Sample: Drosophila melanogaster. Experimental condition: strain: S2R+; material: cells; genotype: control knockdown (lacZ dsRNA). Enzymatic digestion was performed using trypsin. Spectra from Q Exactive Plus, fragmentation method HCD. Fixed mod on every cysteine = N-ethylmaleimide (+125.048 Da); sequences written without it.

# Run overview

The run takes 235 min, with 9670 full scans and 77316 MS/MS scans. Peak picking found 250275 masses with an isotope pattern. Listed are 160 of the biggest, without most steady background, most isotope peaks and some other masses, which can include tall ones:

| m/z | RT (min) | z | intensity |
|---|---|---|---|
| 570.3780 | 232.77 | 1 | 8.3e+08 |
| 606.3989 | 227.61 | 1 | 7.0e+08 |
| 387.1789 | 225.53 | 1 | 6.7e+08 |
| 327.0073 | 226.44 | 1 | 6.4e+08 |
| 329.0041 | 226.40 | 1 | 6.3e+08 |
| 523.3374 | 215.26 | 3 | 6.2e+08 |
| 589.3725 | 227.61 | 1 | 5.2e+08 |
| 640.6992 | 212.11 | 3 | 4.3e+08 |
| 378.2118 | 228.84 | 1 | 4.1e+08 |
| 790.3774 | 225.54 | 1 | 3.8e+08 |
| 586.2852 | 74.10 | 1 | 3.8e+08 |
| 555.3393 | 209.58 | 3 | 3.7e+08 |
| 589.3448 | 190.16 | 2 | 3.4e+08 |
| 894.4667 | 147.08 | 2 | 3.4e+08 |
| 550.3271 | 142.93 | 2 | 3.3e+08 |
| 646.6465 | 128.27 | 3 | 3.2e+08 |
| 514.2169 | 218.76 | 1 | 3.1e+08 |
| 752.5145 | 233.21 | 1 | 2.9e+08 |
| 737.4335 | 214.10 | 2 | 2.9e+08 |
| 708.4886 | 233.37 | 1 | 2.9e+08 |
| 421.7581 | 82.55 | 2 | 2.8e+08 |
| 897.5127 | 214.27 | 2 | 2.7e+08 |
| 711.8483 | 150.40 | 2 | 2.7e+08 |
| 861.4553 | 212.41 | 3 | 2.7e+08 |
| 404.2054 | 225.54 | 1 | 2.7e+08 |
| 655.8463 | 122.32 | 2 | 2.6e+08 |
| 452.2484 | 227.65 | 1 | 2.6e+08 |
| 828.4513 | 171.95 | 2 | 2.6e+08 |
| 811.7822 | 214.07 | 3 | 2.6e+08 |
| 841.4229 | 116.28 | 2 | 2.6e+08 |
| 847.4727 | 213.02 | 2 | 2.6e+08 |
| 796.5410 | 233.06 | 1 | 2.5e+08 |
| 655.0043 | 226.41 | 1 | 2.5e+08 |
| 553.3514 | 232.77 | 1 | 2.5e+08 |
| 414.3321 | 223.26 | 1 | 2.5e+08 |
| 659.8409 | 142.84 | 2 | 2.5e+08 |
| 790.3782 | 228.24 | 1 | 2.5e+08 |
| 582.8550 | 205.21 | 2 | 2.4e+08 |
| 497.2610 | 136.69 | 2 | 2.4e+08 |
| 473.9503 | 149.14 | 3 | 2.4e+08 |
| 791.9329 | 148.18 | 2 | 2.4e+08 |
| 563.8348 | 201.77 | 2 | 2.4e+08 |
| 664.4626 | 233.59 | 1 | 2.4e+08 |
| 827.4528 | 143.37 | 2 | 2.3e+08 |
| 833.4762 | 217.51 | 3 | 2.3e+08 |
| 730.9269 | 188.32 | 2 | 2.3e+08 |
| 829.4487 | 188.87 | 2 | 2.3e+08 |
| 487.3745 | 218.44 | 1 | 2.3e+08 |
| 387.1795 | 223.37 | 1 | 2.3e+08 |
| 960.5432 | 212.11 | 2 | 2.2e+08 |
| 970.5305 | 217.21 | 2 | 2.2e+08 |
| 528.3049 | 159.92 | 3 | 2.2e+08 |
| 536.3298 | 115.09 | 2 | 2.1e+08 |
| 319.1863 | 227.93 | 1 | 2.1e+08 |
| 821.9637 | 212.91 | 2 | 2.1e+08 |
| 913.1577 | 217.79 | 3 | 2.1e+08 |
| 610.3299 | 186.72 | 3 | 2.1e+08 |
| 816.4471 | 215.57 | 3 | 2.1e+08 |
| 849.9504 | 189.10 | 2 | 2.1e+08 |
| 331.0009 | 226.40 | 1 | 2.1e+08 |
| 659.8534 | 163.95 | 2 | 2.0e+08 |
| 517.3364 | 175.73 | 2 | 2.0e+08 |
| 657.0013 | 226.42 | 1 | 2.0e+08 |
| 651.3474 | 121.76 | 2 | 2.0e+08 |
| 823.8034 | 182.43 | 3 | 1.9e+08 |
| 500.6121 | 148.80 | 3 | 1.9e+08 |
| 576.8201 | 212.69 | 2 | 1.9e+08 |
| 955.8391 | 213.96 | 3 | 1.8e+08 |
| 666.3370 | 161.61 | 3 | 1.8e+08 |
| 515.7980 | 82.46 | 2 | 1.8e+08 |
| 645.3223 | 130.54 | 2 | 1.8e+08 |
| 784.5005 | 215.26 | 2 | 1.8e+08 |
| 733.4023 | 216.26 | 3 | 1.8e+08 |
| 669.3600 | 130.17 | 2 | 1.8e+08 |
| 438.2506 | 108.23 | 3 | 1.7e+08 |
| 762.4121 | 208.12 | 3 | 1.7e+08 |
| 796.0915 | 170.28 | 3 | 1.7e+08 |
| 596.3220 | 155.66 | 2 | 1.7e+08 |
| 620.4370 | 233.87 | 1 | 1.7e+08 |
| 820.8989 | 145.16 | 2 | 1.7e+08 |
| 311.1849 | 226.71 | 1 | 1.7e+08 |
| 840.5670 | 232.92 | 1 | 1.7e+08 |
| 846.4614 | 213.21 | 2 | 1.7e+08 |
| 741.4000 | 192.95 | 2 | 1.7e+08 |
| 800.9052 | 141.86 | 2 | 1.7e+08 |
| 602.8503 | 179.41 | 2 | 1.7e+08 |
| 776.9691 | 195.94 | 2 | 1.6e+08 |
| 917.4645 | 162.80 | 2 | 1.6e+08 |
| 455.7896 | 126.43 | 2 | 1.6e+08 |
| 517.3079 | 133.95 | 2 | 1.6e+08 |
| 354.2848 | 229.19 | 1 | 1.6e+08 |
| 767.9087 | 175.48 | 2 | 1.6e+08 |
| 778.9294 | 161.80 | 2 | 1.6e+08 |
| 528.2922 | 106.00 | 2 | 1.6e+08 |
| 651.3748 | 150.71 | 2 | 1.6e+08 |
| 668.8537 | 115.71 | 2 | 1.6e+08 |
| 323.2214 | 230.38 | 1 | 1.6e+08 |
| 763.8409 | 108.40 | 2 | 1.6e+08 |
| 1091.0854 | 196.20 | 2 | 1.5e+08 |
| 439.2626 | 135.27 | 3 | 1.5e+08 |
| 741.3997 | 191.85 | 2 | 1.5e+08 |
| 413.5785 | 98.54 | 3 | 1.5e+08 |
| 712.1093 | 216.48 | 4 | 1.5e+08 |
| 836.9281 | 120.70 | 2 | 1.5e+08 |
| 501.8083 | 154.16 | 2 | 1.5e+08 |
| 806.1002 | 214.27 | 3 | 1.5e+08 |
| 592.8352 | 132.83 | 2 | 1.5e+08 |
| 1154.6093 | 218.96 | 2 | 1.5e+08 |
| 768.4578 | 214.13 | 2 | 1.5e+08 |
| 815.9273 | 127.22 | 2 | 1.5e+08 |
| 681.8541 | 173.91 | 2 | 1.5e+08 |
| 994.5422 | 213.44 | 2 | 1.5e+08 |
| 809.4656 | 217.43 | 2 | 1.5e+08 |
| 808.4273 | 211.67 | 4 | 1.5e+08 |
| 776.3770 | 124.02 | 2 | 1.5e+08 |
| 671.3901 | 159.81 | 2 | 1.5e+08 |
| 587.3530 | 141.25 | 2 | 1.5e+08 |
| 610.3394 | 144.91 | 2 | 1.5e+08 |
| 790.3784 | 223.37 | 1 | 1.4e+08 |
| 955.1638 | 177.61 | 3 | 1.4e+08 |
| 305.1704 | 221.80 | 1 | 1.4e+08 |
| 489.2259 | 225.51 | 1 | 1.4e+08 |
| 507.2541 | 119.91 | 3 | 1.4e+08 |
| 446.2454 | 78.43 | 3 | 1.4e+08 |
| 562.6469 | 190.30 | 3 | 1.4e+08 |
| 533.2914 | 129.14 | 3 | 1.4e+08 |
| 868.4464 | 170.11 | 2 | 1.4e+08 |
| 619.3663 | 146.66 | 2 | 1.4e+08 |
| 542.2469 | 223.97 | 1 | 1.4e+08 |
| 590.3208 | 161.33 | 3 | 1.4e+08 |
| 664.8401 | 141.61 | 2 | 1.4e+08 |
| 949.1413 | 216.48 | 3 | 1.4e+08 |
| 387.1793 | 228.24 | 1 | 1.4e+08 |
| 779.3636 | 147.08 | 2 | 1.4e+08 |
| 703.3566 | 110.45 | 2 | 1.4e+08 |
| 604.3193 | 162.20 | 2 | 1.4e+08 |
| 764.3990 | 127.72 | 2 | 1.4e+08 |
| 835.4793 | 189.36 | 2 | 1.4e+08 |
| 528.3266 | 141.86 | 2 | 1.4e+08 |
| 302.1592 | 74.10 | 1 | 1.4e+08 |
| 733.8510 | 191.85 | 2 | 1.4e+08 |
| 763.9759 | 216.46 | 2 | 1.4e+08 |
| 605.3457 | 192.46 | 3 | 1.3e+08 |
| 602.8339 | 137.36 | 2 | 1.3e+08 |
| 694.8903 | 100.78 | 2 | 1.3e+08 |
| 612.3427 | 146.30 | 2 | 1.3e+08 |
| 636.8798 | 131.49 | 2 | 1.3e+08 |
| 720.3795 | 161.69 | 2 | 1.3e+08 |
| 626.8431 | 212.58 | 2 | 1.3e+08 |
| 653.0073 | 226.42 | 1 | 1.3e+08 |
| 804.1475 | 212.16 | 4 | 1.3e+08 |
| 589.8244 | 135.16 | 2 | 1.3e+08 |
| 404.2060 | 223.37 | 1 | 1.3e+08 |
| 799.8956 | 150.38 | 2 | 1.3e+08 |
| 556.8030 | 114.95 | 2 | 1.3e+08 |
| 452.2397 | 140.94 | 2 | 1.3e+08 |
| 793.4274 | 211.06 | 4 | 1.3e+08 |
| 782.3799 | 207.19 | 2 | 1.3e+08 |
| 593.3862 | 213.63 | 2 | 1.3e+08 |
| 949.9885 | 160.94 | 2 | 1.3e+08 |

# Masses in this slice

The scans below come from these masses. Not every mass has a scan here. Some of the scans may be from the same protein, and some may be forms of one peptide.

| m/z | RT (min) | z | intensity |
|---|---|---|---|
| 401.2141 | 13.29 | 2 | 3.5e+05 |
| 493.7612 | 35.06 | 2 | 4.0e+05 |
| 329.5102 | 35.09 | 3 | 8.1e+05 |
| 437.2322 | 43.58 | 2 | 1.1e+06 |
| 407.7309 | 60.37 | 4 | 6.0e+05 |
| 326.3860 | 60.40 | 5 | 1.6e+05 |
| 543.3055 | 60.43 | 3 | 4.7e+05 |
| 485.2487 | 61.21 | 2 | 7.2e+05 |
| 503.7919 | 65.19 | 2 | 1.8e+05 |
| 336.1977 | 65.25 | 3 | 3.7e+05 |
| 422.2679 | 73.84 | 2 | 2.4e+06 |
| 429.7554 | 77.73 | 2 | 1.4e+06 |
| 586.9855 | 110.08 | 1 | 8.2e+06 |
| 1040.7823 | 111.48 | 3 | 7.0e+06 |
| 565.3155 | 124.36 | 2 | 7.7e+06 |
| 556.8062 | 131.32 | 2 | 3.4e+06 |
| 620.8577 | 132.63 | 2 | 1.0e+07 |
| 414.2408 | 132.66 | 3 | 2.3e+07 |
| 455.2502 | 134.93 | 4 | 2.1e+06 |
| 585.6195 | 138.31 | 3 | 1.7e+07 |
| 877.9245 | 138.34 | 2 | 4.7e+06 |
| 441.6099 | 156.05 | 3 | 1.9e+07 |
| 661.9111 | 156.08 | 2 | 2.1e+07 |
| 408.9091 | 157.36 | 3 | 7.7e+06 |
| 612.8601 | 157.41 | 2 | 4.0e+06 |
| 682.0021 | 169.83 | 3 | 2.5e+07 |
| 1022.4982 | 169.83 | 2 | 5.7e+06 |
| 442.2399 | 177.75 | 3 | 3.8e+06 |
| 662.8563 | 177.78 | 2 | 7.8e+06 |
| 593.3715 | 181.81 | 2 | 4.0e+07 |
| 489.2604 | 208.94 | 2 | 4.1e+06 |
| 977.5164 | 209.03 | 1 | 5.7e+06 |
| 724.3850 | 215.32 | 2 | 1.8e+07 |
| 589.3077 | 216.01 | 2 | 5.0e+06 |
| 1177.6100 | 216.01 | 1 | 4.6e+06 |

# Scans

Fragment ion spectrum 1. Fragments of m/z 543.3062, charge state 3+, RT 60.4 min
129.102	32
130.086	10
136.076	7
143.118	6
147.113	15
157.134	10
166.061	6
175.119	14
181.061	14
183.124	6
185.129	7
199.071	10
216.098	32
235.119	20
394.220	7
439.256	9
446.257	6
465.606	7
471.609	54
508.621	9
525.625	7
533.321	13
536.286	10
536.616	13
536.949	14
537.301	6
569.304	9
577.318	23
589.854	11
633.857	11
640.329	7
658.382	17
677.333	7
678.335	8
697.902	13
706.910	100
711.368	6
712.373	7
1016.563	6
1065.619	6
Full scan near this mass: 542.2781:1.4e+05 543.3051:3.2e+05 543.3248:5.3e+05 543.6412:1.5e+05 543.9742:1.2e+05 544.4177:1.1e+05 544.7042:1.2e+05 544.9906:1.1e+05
Best match: SQPHLVGIRQDHIK
Assignment confidence: probable, 90%
What each peak is:
706.910	y12(2+)
471.609	y12(3+)
129.102	y1-H2O
216.098	b2
235.119	internal PH
658.382	y11(2+)
147.113	y1
697.902	y12-H2O(2+)
589.854	y10(2+)
130.086	y1-NH3
199.071	b2-NH3
439.256	y11(3+)
1065.619	y9
446.257	y7-H2O(2+)
537.301	precursor-H2O(3+)

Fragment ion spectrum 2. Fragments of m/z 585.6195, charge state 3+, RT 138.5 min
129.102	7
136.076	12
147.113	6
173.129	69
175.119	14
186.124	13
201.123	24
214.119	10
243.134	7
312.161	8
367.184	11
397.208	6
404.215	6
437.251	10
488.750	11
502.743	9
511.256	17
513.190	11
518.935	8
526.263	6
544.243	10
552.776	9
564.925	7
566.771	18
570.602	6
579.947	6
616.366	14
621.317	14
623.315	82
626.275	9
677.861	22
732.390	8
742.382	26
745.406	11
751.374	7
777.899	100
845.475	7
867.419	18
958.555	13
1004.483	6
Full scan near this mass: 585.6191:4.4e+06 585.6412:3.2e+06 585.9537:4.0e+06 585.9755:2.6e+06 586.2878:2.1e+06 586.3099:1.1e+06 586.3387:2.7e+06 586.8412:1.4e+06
Best match: CFHLLAGHQPYSTR
Assignment confidence: secure, 99%
What each peak is:
623.315	y5
867.419	b7
566.771	b9(2+)
175.119	y1
136.076	Y immonium
513.190	b3
367.184	y6-H2O(2+)
626.275	b4
502.743	b8(2+)
312.161	y5(2+)
751.374	y6
526.263	y4
1004.483	b8
579.947	precursor-NH3(3+)

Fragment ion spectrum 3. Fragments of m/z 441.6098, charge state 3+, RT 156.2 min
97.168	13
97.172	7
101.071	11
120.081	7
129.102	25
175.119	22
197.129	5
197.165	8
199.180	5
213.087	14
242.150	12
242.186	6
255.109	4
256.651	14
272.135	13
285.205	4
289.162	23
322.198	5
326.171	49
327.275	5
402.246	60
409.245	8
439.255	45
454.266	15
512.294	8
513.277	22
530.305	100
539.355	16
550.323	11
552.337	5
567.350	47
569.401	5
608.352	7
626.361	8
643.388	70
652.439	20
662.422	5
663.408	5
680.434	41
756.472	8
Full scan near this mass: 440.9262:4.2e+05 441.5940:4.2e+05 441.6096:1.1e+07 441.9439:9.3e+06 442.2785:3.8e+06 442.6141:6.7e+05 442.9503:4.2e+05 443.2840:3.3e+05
Best match: KIPDLLLQINR
Assignment confidence: secure, 99%
What each peak is:
530.305	y4
643.388	y5
402.246	y3
326.171	internal IPD
567.350	b5
439.255	internal IPDL
680.434	b6
289.162	y2
513.277	y4-NH3
175.119	y1
652.439	a6
539.355	a5
454.266	b4
213.087	internal PD
272.135	y2-NH3
242.150	internal LQ
550.323	b5-NH3
101.071	Q immonium
512.294	y4-H2O
626.361	y5-NH3
756.472	y6
242.186	b2
322.198	y5(2+)
552.337	internal PDLLL
663.408	b6-NH3
662.422	b6-H2O

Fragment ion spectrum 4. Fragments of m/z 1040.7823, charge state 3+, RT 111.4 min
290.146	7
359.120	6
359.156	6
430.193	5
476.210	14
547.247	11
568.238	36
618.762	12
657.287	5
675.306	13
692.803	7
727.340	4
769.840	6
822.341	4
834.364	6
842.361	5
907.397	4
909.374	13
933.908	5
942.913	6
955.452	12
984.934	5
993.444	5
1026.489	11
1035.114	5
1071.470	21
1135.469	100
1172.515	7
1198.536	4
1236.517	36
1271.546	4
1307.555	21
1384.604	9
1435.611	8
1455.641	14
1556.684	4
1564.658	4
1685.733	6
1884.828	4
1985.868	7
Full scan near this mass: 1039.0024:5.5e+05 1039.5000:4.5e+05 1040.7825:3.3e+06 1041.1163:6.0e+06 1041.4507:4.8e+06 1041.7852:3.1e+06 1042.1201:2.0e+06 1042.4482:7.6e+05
Best match: SPHIEYDIAGDDAATEQATPESM[Oxidation]GAAGEDR
Assignment confidence: secure, 99%
What each peak is:
1135.469	y11
568.238	y11(2+)
1236.517	y12
1071.470	y11-CH4SO
1307.555	y13
1455.641	b14
476.210	y4
675.306	y7
909.374	y9
618.762	y12(2+)
955.452	b8
1026.489	b9
547.247	y5
1384.604	b13
1435.611	y14
1985.868	b19
290.146	y2
692.803	b13(2+)
1172.515	y12-CH4SO
359.120	internal AGDD
1685.733	b16
942.913	b18(2+)
834.364	b16-H2O(2+)
769.840	b15-H2O(2+)
359.156	internal TEQ
657.287	b12(2+)
1035.114	precursor-NH3(3+)
984.934	b19-NH3(2+)
842.361	b7
430.193	internal ATEQ
933.908	b18-H2O(2+)
993.444	b19(2+)
907.397	b17(2+)
1564.658	y15
1198.536	b11
1556.684	b15
727.340	b6
1884.828	b18
822.341	y8

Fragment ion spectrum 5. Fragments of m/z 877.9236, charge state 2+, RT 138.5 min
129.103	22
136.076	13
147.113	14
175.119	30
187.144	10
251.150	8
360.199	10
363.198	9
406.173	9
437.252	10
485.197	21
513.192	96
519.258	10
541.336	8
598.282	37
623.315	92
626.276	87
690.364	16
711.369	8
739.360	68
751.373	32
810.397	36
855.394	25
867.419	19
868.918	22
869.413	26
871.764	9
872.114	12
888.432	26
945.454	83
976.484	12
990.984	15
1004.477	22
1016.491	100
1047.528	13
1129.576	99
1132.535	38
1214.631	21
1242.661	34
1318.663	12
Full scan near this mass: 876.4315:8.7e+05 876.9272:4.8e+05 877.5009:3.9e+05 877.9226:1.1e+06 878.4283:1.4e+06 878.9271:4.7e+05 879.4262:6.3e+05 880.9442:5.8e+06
The same neutral mass as scan 2, at another charge and at about the same time. The peaks in common include that scan's b3, b4, b7, b8, y1, y5 and y6.
Best match: CFHLLAGHQPYSTR
Assignment confidence: secure, 99%
What each peak is:
1016.491	y9
1129.576	y10
513.192	b3
623.315	y5
626.276	b4
945.454	y8
739.360	b5
1132.535	b9
598.282	a4
810.397	b6
1242.661	y11
751.373	y6
175.119	y1
869.413	precursor-NH3(2+)
888.432	y7
1004.477	b8
868.918	precursor-H2O(2+)
485.197	a3
867.419	b7
690.364	y12(2+)
136.076	Y immonium
976.484	a8
363.198	y3
251.150	internal HL
711.369	a5

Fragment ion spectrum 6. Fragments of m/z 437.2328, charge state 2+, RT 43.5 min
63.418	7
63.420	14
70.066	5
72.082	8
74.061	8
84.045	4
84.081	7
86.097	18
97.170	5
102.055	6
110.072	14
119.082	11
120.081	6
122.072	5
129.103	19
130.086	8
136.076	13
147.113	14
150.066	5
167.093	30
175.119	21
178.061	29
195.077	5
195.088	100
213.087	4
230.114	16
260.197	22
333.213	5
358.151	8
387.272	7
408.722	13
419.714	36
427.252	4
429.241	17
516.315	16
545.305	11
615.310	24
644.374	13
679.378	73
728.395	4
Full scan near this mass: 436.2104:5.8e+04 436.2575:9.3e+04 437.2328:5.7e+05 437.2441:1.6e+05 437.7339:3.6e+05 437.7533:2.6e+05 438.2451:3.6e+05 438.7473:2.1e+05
Best match: GHYEVLR
Assignment confidence: secure, 99%
What each peak is:
195.088	b2
679.378	y5
167.093	a2
175.119	y1
86.097	L/I immonium
516.315	y4
110.072	H immonium
136.076	Y immonium
408.722	y6(2+)
358.151	b3
72.082	V immonium
387.272	y3
102.055	E immonium
84.045	E-H2O immonium

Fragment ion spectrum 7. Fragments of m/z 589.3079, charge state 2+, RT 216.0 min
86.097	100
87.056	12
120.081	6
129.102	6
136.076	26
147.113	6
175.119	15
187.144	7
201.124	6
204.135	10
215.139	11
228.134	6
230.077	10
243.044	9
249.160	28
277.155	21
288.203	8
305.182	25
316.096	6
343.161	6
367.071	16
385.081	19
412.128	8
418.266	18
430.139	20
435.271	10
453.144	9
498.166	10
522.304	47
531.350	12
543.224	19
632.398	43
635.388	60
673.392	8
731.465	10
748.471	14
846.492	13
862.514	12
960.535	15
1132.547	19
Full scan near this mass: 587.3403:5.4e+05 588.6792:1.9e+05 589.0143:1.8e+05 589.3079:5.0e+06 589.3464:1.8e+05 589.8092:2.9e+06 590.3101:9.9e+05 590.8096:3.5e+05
Best match: CSNILSFLR
Assignment confidence: secure, 99%
What each peak is:
86.097	L/I immonium
635.388	y5
522.304	y4
430.139	b3
543.224	b4
175.119	y1
748.471	y6
862.514	y7
87.056	N immonium
435.271	y3
412.128	b3-H2O
288.203	y2
201.124	internal LS
228.134	internal NI
316.096	b2
120.081	F immonium

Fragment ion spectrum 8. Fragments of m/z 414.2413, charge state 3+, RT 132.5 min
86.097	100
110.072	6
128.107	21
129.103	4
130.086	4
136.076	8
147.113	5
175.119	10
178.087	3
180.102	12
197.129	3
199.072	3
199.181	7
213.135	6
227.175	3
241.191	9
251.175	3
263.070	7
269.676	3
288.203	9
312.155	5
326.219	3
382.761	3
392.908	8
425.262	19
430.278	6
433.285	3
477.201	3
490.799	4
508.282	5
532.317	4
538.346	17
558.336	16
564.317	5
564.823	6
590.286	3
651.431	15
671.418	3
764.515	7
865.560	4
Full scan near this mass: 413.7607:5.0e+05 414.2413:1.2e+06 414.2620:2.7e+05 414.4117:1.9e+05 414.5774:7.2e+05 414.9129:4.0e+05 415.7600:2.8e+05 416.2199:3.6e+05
Best match: IM[Oxidation]DTLLIHLR
Assignment confidence: secure, 99%
What each peak is:
86.097	L/I immonium
425.262	y3
538.346	y4
651.431	y5
175.119	y1
288.203	y2
392.908	precursor-CH4SO(3+)
764.515	y6
263.070	internal M[Oxidation]D
199.181	internal LL-CO
213.135	y3(2+)
110.072	H immonium
564.823	y9(2+) 13C
564.317	y9(2+)
312.155	b3-CH4SO
532.317	y9-CH4SO(2+)
490.799	y8(2+)
865.560	y7
433.285	y7(2+)
590.286	b5
269.676	y4(2+)
227.175	internal LL
197.129	b2-CH4SO
477.201	b4
326.219	y5(2+)
382.761	y6(2+)

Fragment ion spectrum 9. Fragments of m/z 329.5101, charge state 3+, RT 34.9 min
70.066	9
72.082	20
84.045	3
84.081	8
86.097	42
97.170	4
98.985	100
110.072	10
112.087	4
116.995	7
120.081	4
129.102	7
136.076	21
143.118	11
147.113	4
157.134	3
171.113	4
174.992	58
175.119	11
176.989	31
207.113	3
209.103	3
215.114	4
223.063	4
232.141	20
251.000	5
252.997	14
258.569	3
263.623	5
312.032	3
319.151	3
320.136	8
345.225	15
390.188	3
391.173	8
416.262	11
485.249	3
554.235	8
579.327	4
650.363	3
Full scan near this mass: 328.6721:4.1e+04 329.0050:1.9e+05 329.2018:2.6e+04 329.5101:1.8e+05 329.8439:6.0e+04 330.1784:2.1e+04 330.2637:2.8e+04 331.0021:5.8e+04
Best match: QAHAYAIGR
Assignment confidence: secure, 99%
What each peak is:
86.097	L/I immonium
136.076	Y immonium
232.141	y2
345.225	y3
175.119	y1
416.262	y4
110.072	H immonium
391.173	b4-NH3
320.136	b3-NH3
554.235	b5-NH3
112.087	R-NH3 immonium
215.114	y2-NH3
579.327	y5
319.151	b3-H2O
390.188	b4-H2O
650.363	y6
84.045	Q-NH3 immonium

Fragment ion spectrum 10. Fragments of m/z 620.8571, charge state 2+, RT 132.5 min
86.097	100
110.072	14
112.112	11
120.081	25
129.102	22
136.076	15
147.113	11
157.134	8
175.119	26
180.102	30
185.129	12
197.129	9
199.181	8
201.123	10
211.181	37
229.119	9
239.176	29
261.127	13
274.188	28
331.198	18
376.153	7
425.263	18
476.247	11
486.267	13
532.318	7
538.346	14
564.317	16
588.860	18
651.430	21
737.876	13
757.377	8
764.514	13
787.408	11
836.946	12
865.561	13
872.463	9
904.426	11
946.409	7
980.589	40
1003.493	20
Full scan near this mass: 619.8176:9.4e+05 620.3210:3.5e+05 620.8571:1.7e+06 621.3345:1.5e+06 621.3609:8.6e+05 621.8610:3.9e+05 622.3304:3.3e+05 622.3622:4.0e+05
The same neutral mass as scan 8, in a different charge state and at about the same time. Recurring here: scan 8's y1, y3, y4, y5, y6, y7 and y9(2+).
Best match: IM[Oxidation]DTLLIHLR
Assignment confidence: secure, 99%
What each peak is:
86.097	L/I immonium
980.589	y8
175.119	y1
651.430	y5
425.263	y3
588.860	precursor-CH4SO(2+)
564.317	y9(2+)
110.072	H immonium
538.346	y4
764.514	y6
261.127	b2
865.561	y7
197.129	b2-CH4SO
376.153	b3
532.318	y9-CH4SO(2+)

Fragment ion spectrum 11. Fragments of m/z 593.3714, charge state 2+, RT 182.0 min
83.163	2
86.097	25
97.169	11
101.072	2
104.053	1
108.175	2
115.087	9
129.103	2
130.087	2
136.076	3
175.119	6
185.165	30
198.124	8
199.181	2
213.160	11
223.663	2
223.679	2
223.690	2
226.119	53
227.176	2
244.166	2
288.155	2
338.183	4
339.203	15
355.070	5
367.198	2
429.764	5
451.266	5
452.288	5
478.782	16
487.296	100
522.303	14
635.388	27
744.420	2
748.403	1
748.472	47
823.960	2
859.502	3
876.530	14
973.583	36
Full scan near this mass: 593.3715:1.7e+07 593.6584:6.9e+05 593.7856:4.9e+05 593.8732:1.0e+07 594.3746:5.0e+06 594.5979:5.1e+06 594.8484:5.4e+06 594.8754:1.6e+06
Best match: LVPQILALYR
Assignment confidence: secure, 99%
What each peak is:
487.296	y8(2+)
226.119	internal PQ
748.472	y6
973.583	y8
185.165	a2
635.388	y5
86.097	L/I immonium
478.782	y8-NH3(2+)
339.203	internal PQI
876.530	y7
522.303	y4
213.160	b2
198.124	internal PQ-CO
175.119	y1
452.288	internal PQIL
451.266	y3
338.183	y2
136.076	Y immonium
859.502	y7-NH3
199.181	internal IL-CO
227.176	internal IL
101.072	Q immonium

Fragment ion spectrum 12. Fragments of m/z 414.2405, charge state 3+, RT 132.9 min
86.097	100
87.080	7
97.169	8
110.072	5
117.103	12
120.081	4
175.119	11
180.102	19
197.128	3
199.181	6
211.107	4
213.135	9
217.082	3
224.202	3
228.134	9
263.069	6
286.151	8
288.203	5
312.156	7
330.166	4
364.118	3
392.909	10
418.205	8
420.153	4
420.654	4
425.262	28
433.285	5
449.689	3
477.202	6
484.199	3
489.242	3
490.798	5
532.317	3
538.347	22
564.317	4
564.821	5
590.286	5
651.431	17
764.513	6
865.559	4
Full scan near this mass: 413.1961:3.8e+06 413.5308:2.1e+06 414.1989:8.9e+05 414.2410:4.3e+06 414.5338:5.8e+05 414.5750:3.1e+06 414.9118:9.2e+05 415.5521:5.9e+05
The same neutral mass as scan 10, at another charge and at about the same time. The peaks in common include scan 10's y1, y3, y4, y5, y6, y7 and y9(2+).
Best match: IM[Oxidation]DTLLIHLR
Assignment confidence: secure, 99%
What each peak is:
86.097	L/I immonium
425.262	y3
538.347	y4
651.431	y5
175.119	y1
392.909	precursor-CH4SO(3+)
213.135	y3(2+)
312.156	b3-CH4SO
263.069	internal M[Oxidation]D
477.202	b4
764.513	y6
490.798	y8(2+)
288.203	y2
110.072	H immonium
564.821	y9(2+) 13C
590.286	b5
433.285	y7(2+)
865.559	y7
564.317	y9(2+)
330.166	internal DTL
532.317	y9-CH4SO(2+)
364.118	internal M[Oxidation]DT
197.128	b2-CH4SO
217.082	internal DT

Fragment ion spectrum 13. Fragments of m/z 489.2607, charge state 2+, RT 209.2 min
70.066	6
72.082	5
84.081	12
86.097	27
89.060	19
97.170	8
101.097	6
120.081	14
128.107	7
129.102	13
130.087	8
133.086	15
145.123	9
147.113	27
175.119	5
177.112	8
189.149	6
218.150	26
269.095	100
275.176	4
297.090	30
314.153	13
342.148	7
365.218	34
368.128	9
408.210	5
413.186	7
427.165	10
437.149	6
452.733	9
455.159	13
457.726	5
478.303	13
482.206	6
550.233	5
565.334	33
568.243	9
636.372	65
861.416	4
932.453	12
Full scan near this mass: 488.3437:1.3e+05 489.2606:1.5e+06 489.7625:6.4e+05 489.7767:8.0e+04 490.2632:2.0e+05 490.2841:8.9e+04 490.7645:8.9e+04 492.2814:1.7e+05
Best match: CLASLFAK
Assignment confidence: secure, 99%
What each peak is:
636.372	y6
365.218	y3
565.334	y5
147.113	y1
86.097	L/I immonium
218.150	y2
120.081	F immonium
129.102	y1-H2O
478.303	y4
314.153	a2
84.081	K-NH3 immonium
130.087	y1-NH3
342.148	b2
413.186	b3
482.206	b4-H2O

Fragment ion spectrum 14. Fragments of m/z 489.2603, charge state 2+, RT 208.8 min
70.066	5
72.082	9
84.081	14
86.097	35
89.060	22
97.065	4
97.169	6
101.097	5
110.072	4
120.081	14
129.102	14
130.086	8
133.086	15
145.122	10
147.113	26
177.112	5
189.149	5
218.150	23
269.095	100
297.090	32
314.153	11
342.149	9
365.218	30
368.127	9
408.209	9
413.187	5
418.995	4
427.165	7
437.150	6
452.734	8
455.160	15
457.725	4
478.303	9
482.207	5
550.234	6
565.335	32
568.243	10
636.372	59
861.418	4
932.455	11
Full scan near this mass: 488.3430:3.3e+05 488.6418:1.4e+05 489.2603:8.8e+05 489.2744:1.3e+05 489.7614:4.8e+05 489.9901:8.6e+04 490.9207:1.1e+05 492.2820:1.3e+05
The same precursor as scan 13 and at about the same time. The peaks in common include scan 13's b2, b3, y1, y2, y3, y4, y5 and y6.
Best match: CLASLFAK
Assignment confidence: secure, 99%
What each peak is:
636.372	y6
86.097	L/I immonium
565.335	y5
365.218	y3
147.113	y1
218.150	y2
84.081	K-NH3 immonium
129.102	y1-H2O
120.081	F immonium
314.153	a2
478.303	y4
342.149	b2
130.086	y1-NH3
413.187	b3
482.207	b4-H2O

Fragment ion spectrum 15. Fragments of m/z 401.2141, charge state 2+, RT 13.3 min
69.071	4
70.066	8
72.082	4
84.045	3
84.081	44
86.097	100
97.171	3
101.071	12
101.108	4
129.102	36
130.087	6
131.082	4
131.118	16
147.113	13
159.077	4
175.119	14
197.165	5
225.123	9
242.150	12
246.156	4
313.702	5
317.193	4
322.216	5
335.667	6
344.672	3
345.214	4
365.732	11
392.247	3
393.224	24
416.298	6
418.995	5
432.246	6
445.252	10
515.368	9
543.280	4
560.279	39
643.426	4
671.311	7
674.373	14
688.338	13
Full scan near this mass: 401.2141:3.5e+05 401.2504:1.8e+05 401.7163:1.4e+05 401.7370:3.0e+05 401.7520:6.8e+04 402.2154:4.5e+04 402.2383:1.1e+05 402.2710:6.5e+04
Best match: IQDQAAR
Assignment confidence: secure, 99%
What each peak is:
86.097	L/I immonium
560.279	y5
175.119	y1
688.338	y6
242.150	b2
101.071	Q immonium
445.252	y4
225.123	b2-NH3
671.311	y6-NH3
335.667	y6-H2O(2+)
317.193	y3
246.156	y2
344.672	y6(2+)
84.045	Q-NH3 immonium

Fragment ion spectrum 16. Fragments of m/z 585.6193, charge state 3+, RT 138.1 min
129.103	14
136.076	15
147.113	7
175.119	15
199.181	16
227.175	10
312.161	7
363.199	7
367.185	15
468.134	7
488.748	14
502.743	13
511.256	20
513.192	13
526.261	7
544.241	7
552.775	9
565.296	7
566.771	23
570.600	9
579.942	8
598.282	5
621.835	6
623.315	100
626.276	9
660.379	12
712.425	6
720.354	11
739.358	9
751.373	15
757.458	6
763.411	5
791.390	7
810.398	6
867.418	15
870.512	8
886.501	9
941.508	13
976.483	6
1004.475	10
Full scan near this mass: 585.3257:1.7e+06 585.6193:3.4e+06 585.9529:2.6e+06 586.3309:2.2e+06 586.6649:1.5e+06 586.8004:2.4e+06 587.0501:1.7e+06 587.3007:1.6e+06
Same precursor as scan 2 and at about the same time. Shared peaks include that scan's b8, b8(2+), b9(2+), y1, y4, y5, y5(2+) and y6.
Best match: CFHLLAGHQPYSTR
Assignment confidence: secure, 99%
What each peak is:
623.315	y5
566.771	b9(2+)
199.181	internal LL-CO
367.185	y6-H2O(2+)
751.373	y6
136.076	Y immonium
867.418	b7
175.119	y1
502.743	b8(2+)
513.192	b3
1004.475	b8
227.175	internal LL
626.276	b4
739.358	b5
579.942	precursor-NH3(3+)
526.261	y4
363.199	y3
565.296	y10(2+)
312.161	y5(2+)
976.483	a8
810.398	b6
621.835	y11(2+)
598.282	a4

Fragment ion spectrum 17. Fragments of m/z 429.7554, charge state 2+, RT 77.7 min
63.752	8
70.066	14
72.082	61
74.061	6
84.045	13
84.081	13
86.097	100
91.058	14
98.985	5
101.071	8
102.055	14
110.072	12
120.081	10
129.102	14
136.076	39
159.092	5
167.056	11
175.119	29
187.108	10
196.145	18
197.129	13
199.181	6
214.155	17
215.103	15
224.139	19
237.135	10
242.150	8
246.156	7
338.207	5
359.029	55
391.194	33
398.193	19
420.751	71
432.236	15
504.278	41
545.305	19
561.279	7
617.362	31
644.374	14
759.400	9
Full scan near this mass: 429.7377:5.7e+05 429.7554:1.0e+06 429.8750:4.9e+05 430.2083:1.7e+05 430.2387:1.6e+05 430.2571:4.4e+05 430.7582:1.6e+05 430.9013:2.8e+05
Best match: QLILSER
Assignment confidence: favoured, 70%
What each peak is:
86.097	L/I immonium
420.751	precursor-H2O(2+)
504.278	y4
391.194	y3
617.362	y5
175.119	y1
224.139	b2-H2O
214.155	a2
102.055	E immonium
84.045	E-H2O immonium
101.071	a1
242.150	b2
338.207	b3-NH3

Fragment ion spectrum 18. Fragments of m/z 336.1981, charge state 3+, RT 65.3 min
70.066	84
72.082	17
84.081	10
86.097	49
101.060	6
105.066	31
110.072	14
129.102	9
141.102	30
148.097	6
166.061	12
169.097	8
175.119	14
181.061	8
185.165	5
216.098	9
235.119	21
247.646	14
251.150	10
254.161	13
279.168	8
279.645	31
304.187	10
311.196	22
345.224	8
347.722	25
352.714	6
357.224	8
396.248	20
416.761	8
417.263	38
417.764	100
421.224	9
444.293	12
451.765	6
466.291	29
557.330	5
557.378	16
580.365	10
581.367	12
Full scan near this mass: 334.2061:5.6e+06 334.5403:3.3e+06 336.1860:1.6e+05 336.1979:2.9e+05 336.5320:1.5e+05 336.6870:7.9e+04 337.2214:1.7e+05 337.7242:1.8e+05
Compared with scan 1, the neutral mass is about 621.32 Da lighter. The peaks in common include that scan's b2. Moved by the same mass, divided by the ion's charge: that scan's y9 to 444.293 (y4 here), y11(2+) to 347.722 (y6(2+) here), y12(2+) to 396.248 (y7(2+) here).
Best match: SQPHLVGIR
Assignment confidence: secure, 99%
What each peak is:
70.066	P immonium
86.097	L/I immonium
347.722	y6(2+)
396.248	y7(2+)
72.082	V immonium
557.378	y5
110.072	H immonium
175.119	y1
444.293	y4
216.098	b2
345.224	y3
451.765	y8-NH3(2+)

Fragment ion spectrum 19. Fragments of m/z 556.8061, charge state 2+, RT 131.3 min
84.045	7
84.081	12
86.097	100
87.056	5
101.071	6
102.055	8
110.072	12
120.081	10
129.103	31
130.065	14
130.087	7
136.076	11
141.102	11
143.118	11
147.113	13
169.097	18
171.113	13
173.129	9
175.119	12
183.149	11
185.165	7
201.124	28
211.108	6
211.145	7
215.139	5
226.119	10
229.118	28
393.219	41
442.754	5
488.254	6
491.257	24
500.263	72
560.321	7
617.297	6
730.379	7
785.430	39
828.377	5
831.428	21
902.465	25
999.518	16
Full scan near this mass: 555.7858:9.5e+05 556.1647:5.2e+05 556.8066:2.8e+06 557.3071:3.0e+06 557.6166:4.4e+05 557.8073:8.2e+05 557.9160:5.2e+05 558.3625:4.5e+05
Best match: IPATIECLK
Assignment confidence: secure, 99%
What each peak is:
86.097	L/I immonium
500.263	y8(2+)
129.103	y1-H2O
902.465	y7
491.257	y8-H2O(2+)
831.428	y6
169.097	internal PA
999.518	y8
147.113	y1
84.081	K-NH3 immonium
141.102	internal PA-CO
183.149	a2
102.055	E immonium
211.145	b2
84.045	E-H2O immonium
130.087	y1-NH3
730.379	y5
617.297	y4
488.254	y3
215.139	internal TI

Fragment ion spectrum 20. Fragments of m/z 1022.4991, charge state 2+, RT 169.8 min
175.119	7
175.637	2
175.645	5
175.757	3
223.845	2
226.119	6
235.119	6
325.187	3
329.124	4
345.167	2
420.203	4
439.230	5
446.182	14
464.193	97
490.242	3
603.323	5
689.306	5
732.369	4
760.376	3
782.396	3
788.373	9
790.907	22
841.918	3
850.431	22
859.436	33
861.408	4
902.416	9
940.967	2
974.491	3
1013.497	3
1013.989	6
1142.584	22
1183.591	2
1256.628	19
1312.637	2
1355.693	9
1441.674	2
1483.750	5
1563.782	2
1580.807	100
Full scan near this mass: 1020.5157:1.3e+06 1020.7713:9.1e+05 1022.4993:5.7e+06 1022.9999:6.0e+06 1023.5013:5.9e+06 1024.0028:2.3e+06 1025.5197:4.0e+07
Best match: YYHPQVNPALEELWER
Assignment confidence: secure, 99%
What each peak is:
1580.807	y13
464.193	b3
859.436	y14(2+)
1142.584	y9
850.431	y14-H2O(2+)
790.907	y13(2+)
1256.628	y10
446.182	b3-H2O
788.373	b6
902.416	b7
1355.693	y11
175.119	y1
235.119	internal HP
1013.989	precursor-NH3(2+)
226.119	internal PQ
603.323	y4
1483.750	y12
689.306	b5
439.230	internal PQVN
732.369	y5
861.408	y6
760.376	a6
325.187	internal PQV
490.242	y3
1013.497	precursor-H2O(2+)
782.396	y13-NH3(2+)
974.491	y7
940.967	y15(2+)
1183.591	b10
1441.674	b12
1312.637	b11
1563.782	y13-NH3

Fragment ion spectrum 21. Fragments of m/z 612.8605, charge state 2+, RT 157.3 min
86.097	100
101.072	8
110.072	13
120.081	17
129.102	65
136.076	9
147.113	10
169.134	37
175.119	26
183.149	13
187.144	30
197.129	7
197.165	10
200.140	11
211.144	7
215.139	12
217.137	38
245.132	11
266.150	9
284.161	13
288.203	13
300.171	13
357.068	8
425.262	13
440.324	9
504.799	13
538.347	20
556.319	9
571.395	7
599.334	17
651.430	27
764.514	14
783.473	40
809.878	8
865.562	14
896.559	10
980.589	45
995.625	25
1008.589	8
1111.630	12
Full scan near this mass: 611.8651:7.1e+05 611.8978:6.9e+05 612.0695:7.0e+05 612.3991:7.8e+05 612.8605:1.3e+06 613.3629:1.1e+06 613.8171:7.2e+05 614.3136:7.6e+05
Against scan 10, this peptide measures about 15.99 Da lighter. The peaks in common include scan 10's y1, y3, y4, y5, y6, y7 and y8. Shifted by that mass, divided by the ion's charge: scan 10's b2 to 245.132, y9(2+) to 556.319.
Best match: IMDTLLIHLR
Assignment confidence: secure, 99%
What each peak is:
86.097	L/I immonium
980.589	y8
217.137	a2
187.144	internal TL-CO
651.430	y5
175.119	y1
538.347	y4
865.562	y7
764.514	y6
425.262	y3
110.072	H immonium
288.203	y2
1111.630	y9
215.139	internal TL
245.132	b2
556.319	y9(2+)
197.129	internal TL-H2O

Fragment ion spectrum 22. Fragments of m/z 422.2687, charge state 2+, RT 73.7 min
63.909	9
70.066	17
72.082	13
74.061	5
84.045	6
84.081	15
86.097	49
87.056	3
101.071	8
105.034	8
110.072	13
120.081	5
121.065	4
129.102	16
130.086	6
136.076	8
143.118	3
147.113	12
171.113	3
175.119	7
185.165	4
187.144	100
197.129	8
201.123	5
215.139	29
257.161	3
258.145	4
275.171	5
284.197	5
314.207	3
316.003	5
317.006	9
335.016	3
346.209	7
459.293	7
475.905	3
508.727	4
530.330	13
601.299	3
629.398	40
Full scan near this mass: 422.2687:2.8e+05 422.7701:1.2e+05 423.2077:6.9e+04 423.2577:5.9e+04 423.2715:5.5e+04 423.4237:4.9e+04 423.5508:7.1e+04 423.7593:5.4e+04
Best match: TIVALAQK
Assignment confidence: secure, 99%
What each peak is:
187.144	a2
86.097	L/I immonium
629.398	y6
215.139	b2
129.102	y1-H2O
84.081	K-NH3 immonium
72.082	V immonium
530.330	y5
147.113	y1
197.129	b2-H2O
101.071	Q immonium
459.293	y4
346.209	y3
84.045	Q-NH3 immonium
130.086	y1-NH3
74.061	a1
284.197	internal IVA
275.171	y2
258.145	y2-NH3
143.118	internal VA-CO
171.113	internal VA
314.207	b3
257.161	y2-H2O

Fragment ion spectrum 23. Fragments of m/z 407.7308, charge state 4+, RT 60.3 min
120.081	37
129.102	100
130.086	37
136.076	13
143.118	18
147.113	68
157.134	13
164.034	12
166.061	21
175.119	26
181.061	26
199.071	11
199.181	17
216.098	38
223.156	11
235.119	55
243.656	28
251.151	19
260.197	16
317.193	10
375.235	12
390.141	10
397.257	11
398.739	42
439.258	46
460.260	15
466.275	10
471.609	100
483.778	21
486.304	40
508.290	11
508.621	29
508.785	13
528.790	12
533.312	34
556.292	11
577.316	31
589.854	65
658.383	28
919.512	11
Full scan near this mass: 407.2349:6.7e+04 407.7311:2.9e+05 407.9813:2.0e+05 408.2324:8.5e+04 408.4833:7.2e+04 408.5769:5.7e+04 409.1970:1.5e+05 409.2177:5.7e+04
Same neutral mass as scan 1, at another charge and at about the same time. Recurring here: that scan's b2, y1, y10(2+), y11(2+), y11(3+) and y12(3+).
Best match: SQPHLVGIRQDHIK
Assignment confidence: secure, 99%
What each peak is:
471.609	y12(3+)
129.102	y1-H2O
147.113	y1
589.854	y10(2+)
235.119	internal PH
439.258	y11(3+)
216.098	b2
130.086	y1-NH3
533.312	y9(2+)
658.383	y11(2+)
483.778	y8(2+)
251.151	internal HL
260.197	y2
199.071	b2-NH3
397.257	y3
223.156	internal HL-CO

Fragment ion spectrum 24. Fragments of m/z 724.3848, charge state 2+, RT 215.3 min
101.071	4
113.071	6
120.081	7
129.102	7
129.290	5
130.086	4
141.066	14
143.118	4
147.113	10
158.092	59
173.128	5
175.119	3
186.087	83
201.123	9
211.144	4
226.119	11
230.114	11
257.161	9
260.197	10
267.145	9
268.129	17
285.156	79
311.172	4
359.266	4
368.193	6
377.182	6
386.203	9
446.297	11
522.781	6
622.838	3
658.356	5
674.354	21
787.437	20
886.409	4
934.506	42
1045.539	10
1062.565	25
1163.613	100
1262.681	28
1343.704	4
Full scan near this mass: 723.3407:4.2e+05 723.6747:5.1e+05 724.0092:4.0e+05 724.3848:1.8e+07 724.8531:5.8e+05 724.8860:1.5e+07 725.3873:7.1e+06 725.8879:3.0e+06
Best match: NAVTQFLCSVLK
Assignment confidence: secure, 99%
What each peak is:
1163.613	y9
186.087	b2
285.156	b3
158.092	a2
934.506	y7
1262.681	y10
1062.565	y8
674.354	y5
787.437	y6
268.129	b3-NH3
230.114	internal TQ
446.297	y4
1045.539	y8-NH3
260.197	y2
147.113	y1
201.123	internal VT
386.203	b4
257.161	a3
267.145	b3-H2O
129.102	y1-H2O
120.081	F immonium
368.193	b4-H2O
377.182	internal TQF
522.781	y8-H2O(2+)
658.356	y11-H2O(2+)
173.128	internal VT-CO
130.086	y1-NH3
101.071	Q immonium
359.266	y3
622.838	y10-H2O(2+)

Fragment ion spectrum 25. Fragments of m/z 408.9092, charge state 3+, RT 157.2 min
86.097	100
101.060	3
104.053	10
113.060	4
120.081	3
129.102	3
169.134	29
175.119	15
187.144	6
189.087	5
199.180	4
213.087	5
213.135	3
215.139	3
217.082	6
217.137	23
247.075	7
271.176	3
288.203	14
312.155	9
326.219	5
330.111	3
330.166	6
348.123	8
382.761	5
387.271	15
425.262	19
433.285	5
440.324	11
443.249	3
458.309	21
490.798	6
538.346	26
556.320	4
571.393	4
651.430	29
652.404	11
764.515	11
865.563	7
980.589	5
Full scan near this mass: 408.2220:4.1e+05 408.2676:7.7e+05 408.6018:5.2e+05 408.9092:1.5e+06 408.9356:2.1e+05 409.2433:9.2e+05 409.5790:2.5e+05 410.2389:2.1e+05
The same neutral mass as scan 21, in a different charge state and at about the same time. The peaks in common include that scan's y2, y3, y4, y5, y6, y7, y8 and y9(2+).
Best match: IMDTLLIHLR
Assignment confidence: secure, 99%
What each peak is:
86.097	L/I immonium
651.430	y5
538.346	y4
217.137	a2
425.262	y3
175.119	y1
288.203	y2
764.515	y6
104.053	M immonium
312.155	internal DTL-H2O
348.123	internal MDT
247.075	internal MD
865.563	y7
217.082	internal DT
330.166	internal DTL
490.798	y8(2+)
187.144	internal TL-CO
433.285	y7(2+)
326.219	y5(2+)
980.589	y8
382.761	y6(2+)
189.087	internal DT-CO
556.320	y9(2+)
330.111	internal MDT-H2O
215.139	internal TL
443.249	internal DTLL
271.176	y2-NH3
213.135	y3(2+)

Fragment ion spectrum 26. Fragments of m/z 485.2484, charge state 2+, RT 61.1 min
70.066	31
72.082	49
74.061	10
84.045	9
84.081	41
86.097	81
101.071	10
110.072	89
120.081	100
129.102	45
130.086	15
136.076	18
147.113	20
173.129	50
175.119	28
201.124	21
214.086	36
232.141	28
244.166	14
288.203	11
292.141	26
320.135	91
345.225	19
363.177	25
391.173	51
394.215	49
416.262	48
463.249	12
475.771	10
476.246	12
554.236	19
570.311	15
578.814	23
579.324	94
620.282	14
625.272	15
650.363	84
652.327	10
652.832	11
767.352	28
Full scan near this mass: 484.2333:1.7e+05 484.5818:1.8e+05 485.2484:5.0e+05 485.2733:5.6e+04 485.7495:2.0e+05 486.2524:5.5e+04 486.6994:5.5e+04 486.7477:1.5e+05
Compared with scan 9, the neutral mass is about 17.03 Da lighter. The peaks in common include scan 9's y1, y2, y3, y4, y5 and y6.
Best match: [Gln->pyro-Glu]-QAHAYAIGR
Assignment confidence: secure, 99%
What each peak is:
579.324	y5
320.135	b3
110.072	H immonium
650.363	y6
86.097	L/I immonium
391.173	b4
394.215	y7(2+)
416.262	y4
232.141	y2
175.119	y1
292.141	a3
363.177	a4
554.236	b5
345.225	y3
136.076	Y immonium
625.272	b6
476.246	precursor-H2O(2+)
101.071	Q immonium
84.045	a1

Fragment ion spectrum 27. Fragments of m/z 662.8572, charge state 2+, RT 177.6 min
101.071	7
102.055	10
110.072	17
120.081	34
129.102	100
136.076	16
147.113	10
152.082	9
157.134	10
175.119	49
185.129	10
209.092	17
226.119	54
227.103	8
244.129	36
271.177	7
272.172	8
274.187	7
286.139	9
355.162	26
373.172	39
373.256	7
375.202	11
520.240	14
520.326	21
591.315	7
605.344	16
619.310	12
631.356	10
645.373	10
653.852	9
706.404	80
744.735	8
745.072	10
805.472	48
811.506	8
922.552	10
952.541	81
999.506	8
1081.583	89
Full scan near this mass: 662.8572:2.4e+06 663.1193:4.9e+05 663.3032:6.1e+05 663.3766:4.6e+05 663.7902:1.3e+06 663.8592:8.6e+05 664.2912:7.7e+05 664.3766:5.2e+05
Best match: DKEFVWFVVR
Assignment confidence: secure, 99%
What each peak is:
1081.583	y8
952.541	y7
706.404	y5
226.119	b2-H2O
175.119	y1
805.472	y6
373.172	b3
244.129	b2
120.081	F immonium
355.162	b3-H2O
520.326	y4
605.344	y9(2+)
520.240	b4
619.310	b5
102.055	E immonium
653.852	precursor-H2O(2+)
227.103	b2-NH3
373.256	y3
274.187	y2
591.315	a5

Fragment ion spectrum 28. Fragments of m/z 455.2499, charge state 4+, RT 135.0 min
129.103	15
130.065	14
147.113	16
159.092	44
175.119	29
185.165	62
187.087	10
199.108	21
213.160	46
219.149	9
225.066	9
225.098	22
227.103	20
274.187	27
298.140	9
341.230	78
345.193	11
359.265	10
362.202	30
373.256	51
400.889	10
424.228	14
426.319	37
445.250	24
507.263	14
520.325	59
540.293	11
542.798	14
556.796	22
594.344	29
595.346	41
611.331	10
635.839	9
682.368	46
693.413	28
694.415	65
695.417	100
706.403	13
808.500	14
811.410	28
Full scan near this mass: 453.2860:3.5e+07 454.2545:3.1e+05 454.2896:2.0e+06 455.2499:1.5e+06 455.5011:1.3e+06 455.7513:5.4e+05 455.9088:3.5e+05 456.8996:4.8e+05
Against scan 27, this peptide measures about 493.27 Da heavier. Shared peaks include that scan's y1, y2, y3, y4 and y5.
Best match: SHIRDKEFVWFVVR
Assignment confidence: secure, 99%
What each peak is:
520.325	y4
373.256	y3
159.092	W immonium
175.119	y1
274.187	y2
556.796	b9(2+)
225.098	b2
507.263	b8(2+)
706.403	y5
345.193	y5-NH3(2+)

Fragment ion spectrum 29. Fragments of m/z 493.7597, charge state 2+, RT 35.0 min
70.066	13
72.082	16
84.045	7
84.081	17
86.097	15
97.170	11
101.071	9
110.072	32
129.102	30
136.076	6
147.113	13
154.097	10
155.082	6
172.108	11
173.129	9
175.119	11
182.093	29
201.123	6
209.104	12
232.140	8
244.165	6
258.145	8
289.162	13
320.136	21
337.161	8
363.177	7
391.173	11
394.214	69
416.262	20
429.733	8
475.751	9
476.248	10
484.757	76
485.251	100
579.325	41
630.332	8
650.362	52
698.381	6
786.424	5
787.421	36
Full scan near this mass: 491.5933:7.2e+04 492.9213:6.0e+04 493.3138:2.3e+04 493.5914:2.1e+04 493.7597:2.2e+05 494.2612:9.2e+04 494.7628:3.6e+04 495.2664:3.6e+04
Same neutral mass as scan 9, in a different charge state and at about the same time. Recurring here: scan 9's y1, y2, y4, y5 and y6.
Best match: QAHAYAIGR
Assignment confidence: secure, 99%
What each peak is:
485.251	precursor-NH3(2+)
484.757	precursor-H2O(2+)
394.214	y7(2+)
650.362	y6
579.325	y5
787.421	y7
110.072	H immonium
182.093	b2-H2O
320.136	b3-NH3
416.262	y4
86.097	L/I immonium
209.104	internal AH
175.119	y1
172.108	a2
391.173	b4-NH3
101.071	a1
429.733	y8(2+)
232.140	y2
337.161	b3
84.045	Q-NH3 immonium
136.076	Y immonium

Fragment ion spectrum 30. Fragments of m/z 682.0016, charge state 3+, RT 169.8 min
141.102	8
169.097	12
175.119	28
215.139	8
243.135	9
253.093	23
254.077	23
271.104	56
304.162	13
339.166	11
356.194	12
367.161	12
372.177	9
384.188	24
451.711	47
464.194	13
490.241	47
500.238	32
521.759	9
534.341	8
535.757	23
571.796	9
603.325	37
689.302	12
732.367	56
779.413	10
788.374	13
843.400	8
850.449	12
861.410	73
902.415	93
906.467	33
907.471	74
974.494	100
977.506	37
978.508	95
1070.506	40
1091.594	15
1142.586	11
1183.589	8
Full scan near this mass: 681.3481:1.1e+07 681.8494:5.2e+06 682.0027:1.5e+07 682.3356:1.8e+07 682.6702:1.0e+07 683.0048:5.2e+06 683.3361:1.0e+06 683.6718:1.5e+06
The same neutral mass as scan 20, at another charge and at about the same time. Recurring here: that scan's b10, y1, y3, y4, y5, y6, y7 and y9.
Best match: YYHPQVNPALEELWER
Assignment confidence: secure, 99%
What each peak is:
974.494	y7
902.415	b7
861.410	y6
732.367	y5
490.241	y3
451.711	b7(2+)
1070.506	b9
603.325	y4
500.238	b8(2+)
175.119	y1
535.757	b9(2+)
788.374	b6
304.162	y2
464.194	b3
689.302	b5
169.097	internal PA
1142.586	y9
243.135	internal LE
372.177	internal LEE
571.796	y9(2+)
843.400	y6-H2O
215.139	internal LE-CO
1183.589	b10
141.102	internal PA-CO

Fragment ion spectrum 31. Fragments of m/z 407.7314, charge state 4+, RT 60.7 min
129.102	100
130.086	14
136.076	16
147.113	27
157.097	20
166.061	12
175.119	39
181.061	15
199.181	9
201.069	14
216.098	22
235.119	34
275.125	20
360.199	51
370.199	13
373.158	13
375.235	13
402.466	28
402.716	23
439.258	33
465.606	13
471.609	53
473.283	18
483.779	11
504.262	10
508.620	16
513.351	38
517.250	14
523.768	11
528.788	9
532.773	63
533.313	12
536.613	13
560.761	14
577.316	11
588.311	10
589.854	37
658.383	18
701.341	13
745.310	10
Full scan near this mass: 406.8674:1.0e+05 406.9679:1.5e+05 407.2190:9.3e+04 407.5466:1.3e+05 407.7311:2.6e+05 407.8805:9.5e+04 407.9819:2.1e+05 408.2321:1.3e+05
The same neutral mass as scan 1, at another charge and at about the same time. Recurring here: scan 1's b2, y1, y10(2+), y11(2+), y11(3+) and y12(3+).
Best match: SQPHLVGIRQDHIK
Assignment confidence: secure, 99%
What each peak is:
129.102	y1-H2O
471.609	y12(3+)
360.199	b7(2+)
589.854	y10(2+)
439.258	y11(3+)
147.113	y1
216.098	b2
658.383	y11(2+)
130.086	y1-NH3
533.313	y9(2+)
483.779	y8(2+)
Likely also present: HHLECLGQR (3+, m/z 406.53): y1 175.119, b2 275.125, y4 473.283, b4 517.250, y5 701.341, b5 745.310

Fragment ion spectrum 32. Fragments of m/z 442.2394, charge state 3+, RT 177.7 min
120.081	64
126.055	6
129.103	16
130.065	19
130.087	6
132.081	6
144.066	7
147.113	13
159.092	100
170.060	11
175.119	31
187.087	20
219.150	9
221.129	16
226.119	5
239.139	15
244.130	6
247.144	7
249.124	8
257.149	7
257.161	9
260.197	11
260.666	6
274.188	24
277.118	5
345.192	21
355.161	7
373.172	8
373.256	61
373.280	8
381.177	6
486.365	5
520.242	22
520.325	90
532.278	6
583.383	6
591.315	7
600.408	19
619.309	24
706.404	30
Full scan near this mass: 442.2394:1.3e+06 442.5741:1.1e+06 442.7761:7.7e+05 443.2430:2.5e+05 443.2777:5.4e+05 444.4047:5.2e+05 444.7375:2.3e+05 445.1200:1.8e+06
Same neutral mass as scan 27, at another charge and at about the same time. Recurring here: that scan's b3, b4, b5, y1, y2, y3, y4 and y5.
Best match: DKEFVWFVVR
Assignment confidence: secure, 99%
What each peak is:
159.092	W immonium
520.325	y4
120.081	F immonium
373.256	y3
175.119	y1
706.404	y5
619.309	b5
274.188	y2
520.242	b4
345.192	y5-NH3(2+)
187.087	b3(2+)
219.150	internal FV-CO
257.161	y2-NH3
249.124	internal EF-CO
373.172	b3
355.161	b3-H2O
591.315	a5
247.144	internal FV
244.130	b2
260.666	y4(2+)
277.118	internal EF
226.119	b2-H2O

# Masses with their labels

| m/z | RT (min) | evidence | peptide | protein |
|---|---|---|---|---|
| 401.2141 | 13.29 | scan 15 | IQDQAAR | c11.1 |
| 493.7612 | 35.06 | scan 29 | QAHAYAIGR | c11.1 |
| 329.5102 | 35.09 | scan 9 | QAHAYAIGR | c11.1 |
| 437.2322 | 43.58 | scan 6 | GHYEVLR | c11.1 |
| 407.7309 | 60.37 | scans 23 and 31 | SQPHLVGIRQDHIK | c11.1 |
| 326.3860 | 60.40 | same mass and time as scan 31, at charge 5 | SQPHLVGIRQDHIK | c11.1 |
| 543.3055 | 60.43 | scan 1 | SQPHLVGIRQDHIK | c11.1 |
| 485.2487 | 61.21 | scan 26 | [Gln->pyro-Glu]-QAHAYAIGR | c11.1 |
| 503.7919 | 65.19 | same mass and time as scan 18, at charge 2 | SQPHLVGIR | c11.1 |
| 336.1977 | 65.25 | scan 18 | SQPHLVGIR | c11.1 |
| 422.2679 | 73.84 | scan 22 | TIVALAQK | c11.1 |
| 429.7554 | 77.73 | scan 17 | QLILSER (uncertain) | c11.1, if the peptide is right |
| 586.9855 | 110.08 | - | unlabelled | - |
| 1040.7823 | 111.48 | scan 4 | SPHIEYDIAGDDAATEQATPESM[Oxidation]GAAGEDR | c11.1 |
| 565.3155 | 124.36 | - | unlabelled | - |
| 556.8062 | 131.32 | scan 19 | IPATIECLK | c11.1 |
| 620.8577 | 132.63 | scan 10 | IM[Oxidation]DTLLIHLR | c11.1 |
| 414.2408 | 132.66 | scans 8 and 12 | IM[Oxidation]DTLLIHLR | c11.1 |
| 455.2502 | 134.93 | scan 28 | SHIRDKEFVWFVVR | c11.1 |
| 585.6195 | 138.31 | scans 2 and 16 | CFHLLAGHQPYSTR | c11.1 |
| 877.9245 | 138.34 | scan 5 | CFHLLAGHQPYSTR | c11.1 |
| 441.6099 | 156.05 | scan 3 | KIPDLLLQINR | c11.1 |
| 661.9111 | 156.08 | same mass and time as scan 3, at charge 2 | KIPDLLLQINR | c11.1 |
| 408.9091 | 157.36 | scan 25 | IMDTLLIHLR | c11.1 |
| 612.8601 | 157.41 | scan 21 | IMDTLLIHLR | c11.1 |
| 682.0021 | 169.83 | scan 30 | YYHPQVNPALEELWER | c11.1 |
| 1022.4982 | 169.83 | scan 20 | YYHPQVNPALEELWER | c11.1 |
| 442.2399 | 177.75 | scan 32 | DKEFVWFVVR | c11.1 |
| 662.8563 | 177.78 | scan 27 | DKEFVWFVVR | c11.1 |
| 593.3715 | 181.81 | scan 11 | LVPQILALYR | c11.1 |
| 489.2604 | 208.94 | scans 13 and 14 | CLASLFAK | c11.1 |
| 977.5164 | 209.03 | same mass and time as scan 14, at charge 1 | CLASLFAK | c11.1 |
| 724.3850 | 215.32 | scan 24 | NAVTQFLCSVLK | c11.1 |
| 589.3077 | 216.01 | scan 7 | CSNILSFLR | c11.1 |
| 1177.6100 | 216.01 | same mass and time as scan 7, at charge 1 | CSNILSFLR | c11.1 |

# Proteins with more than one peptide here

- Scans 1, 2, 3, 4, 5, 6, 7, 8, 9, 10, 11, 12, 13, 14, 15, 16, 18, 19, 20, 21, 22, 23, 24, 25, 26, 27, 28, 29, 30, 31 and 32: 18 peptides of C11.1, isoform A (c11.1, Q9W350). These scans cover residues 217-239, 299-315, 321-332, 371-401, 430-438, 456-477, 543-580 and 613-648 of its 1742 residues. Scan 17 may belong here too.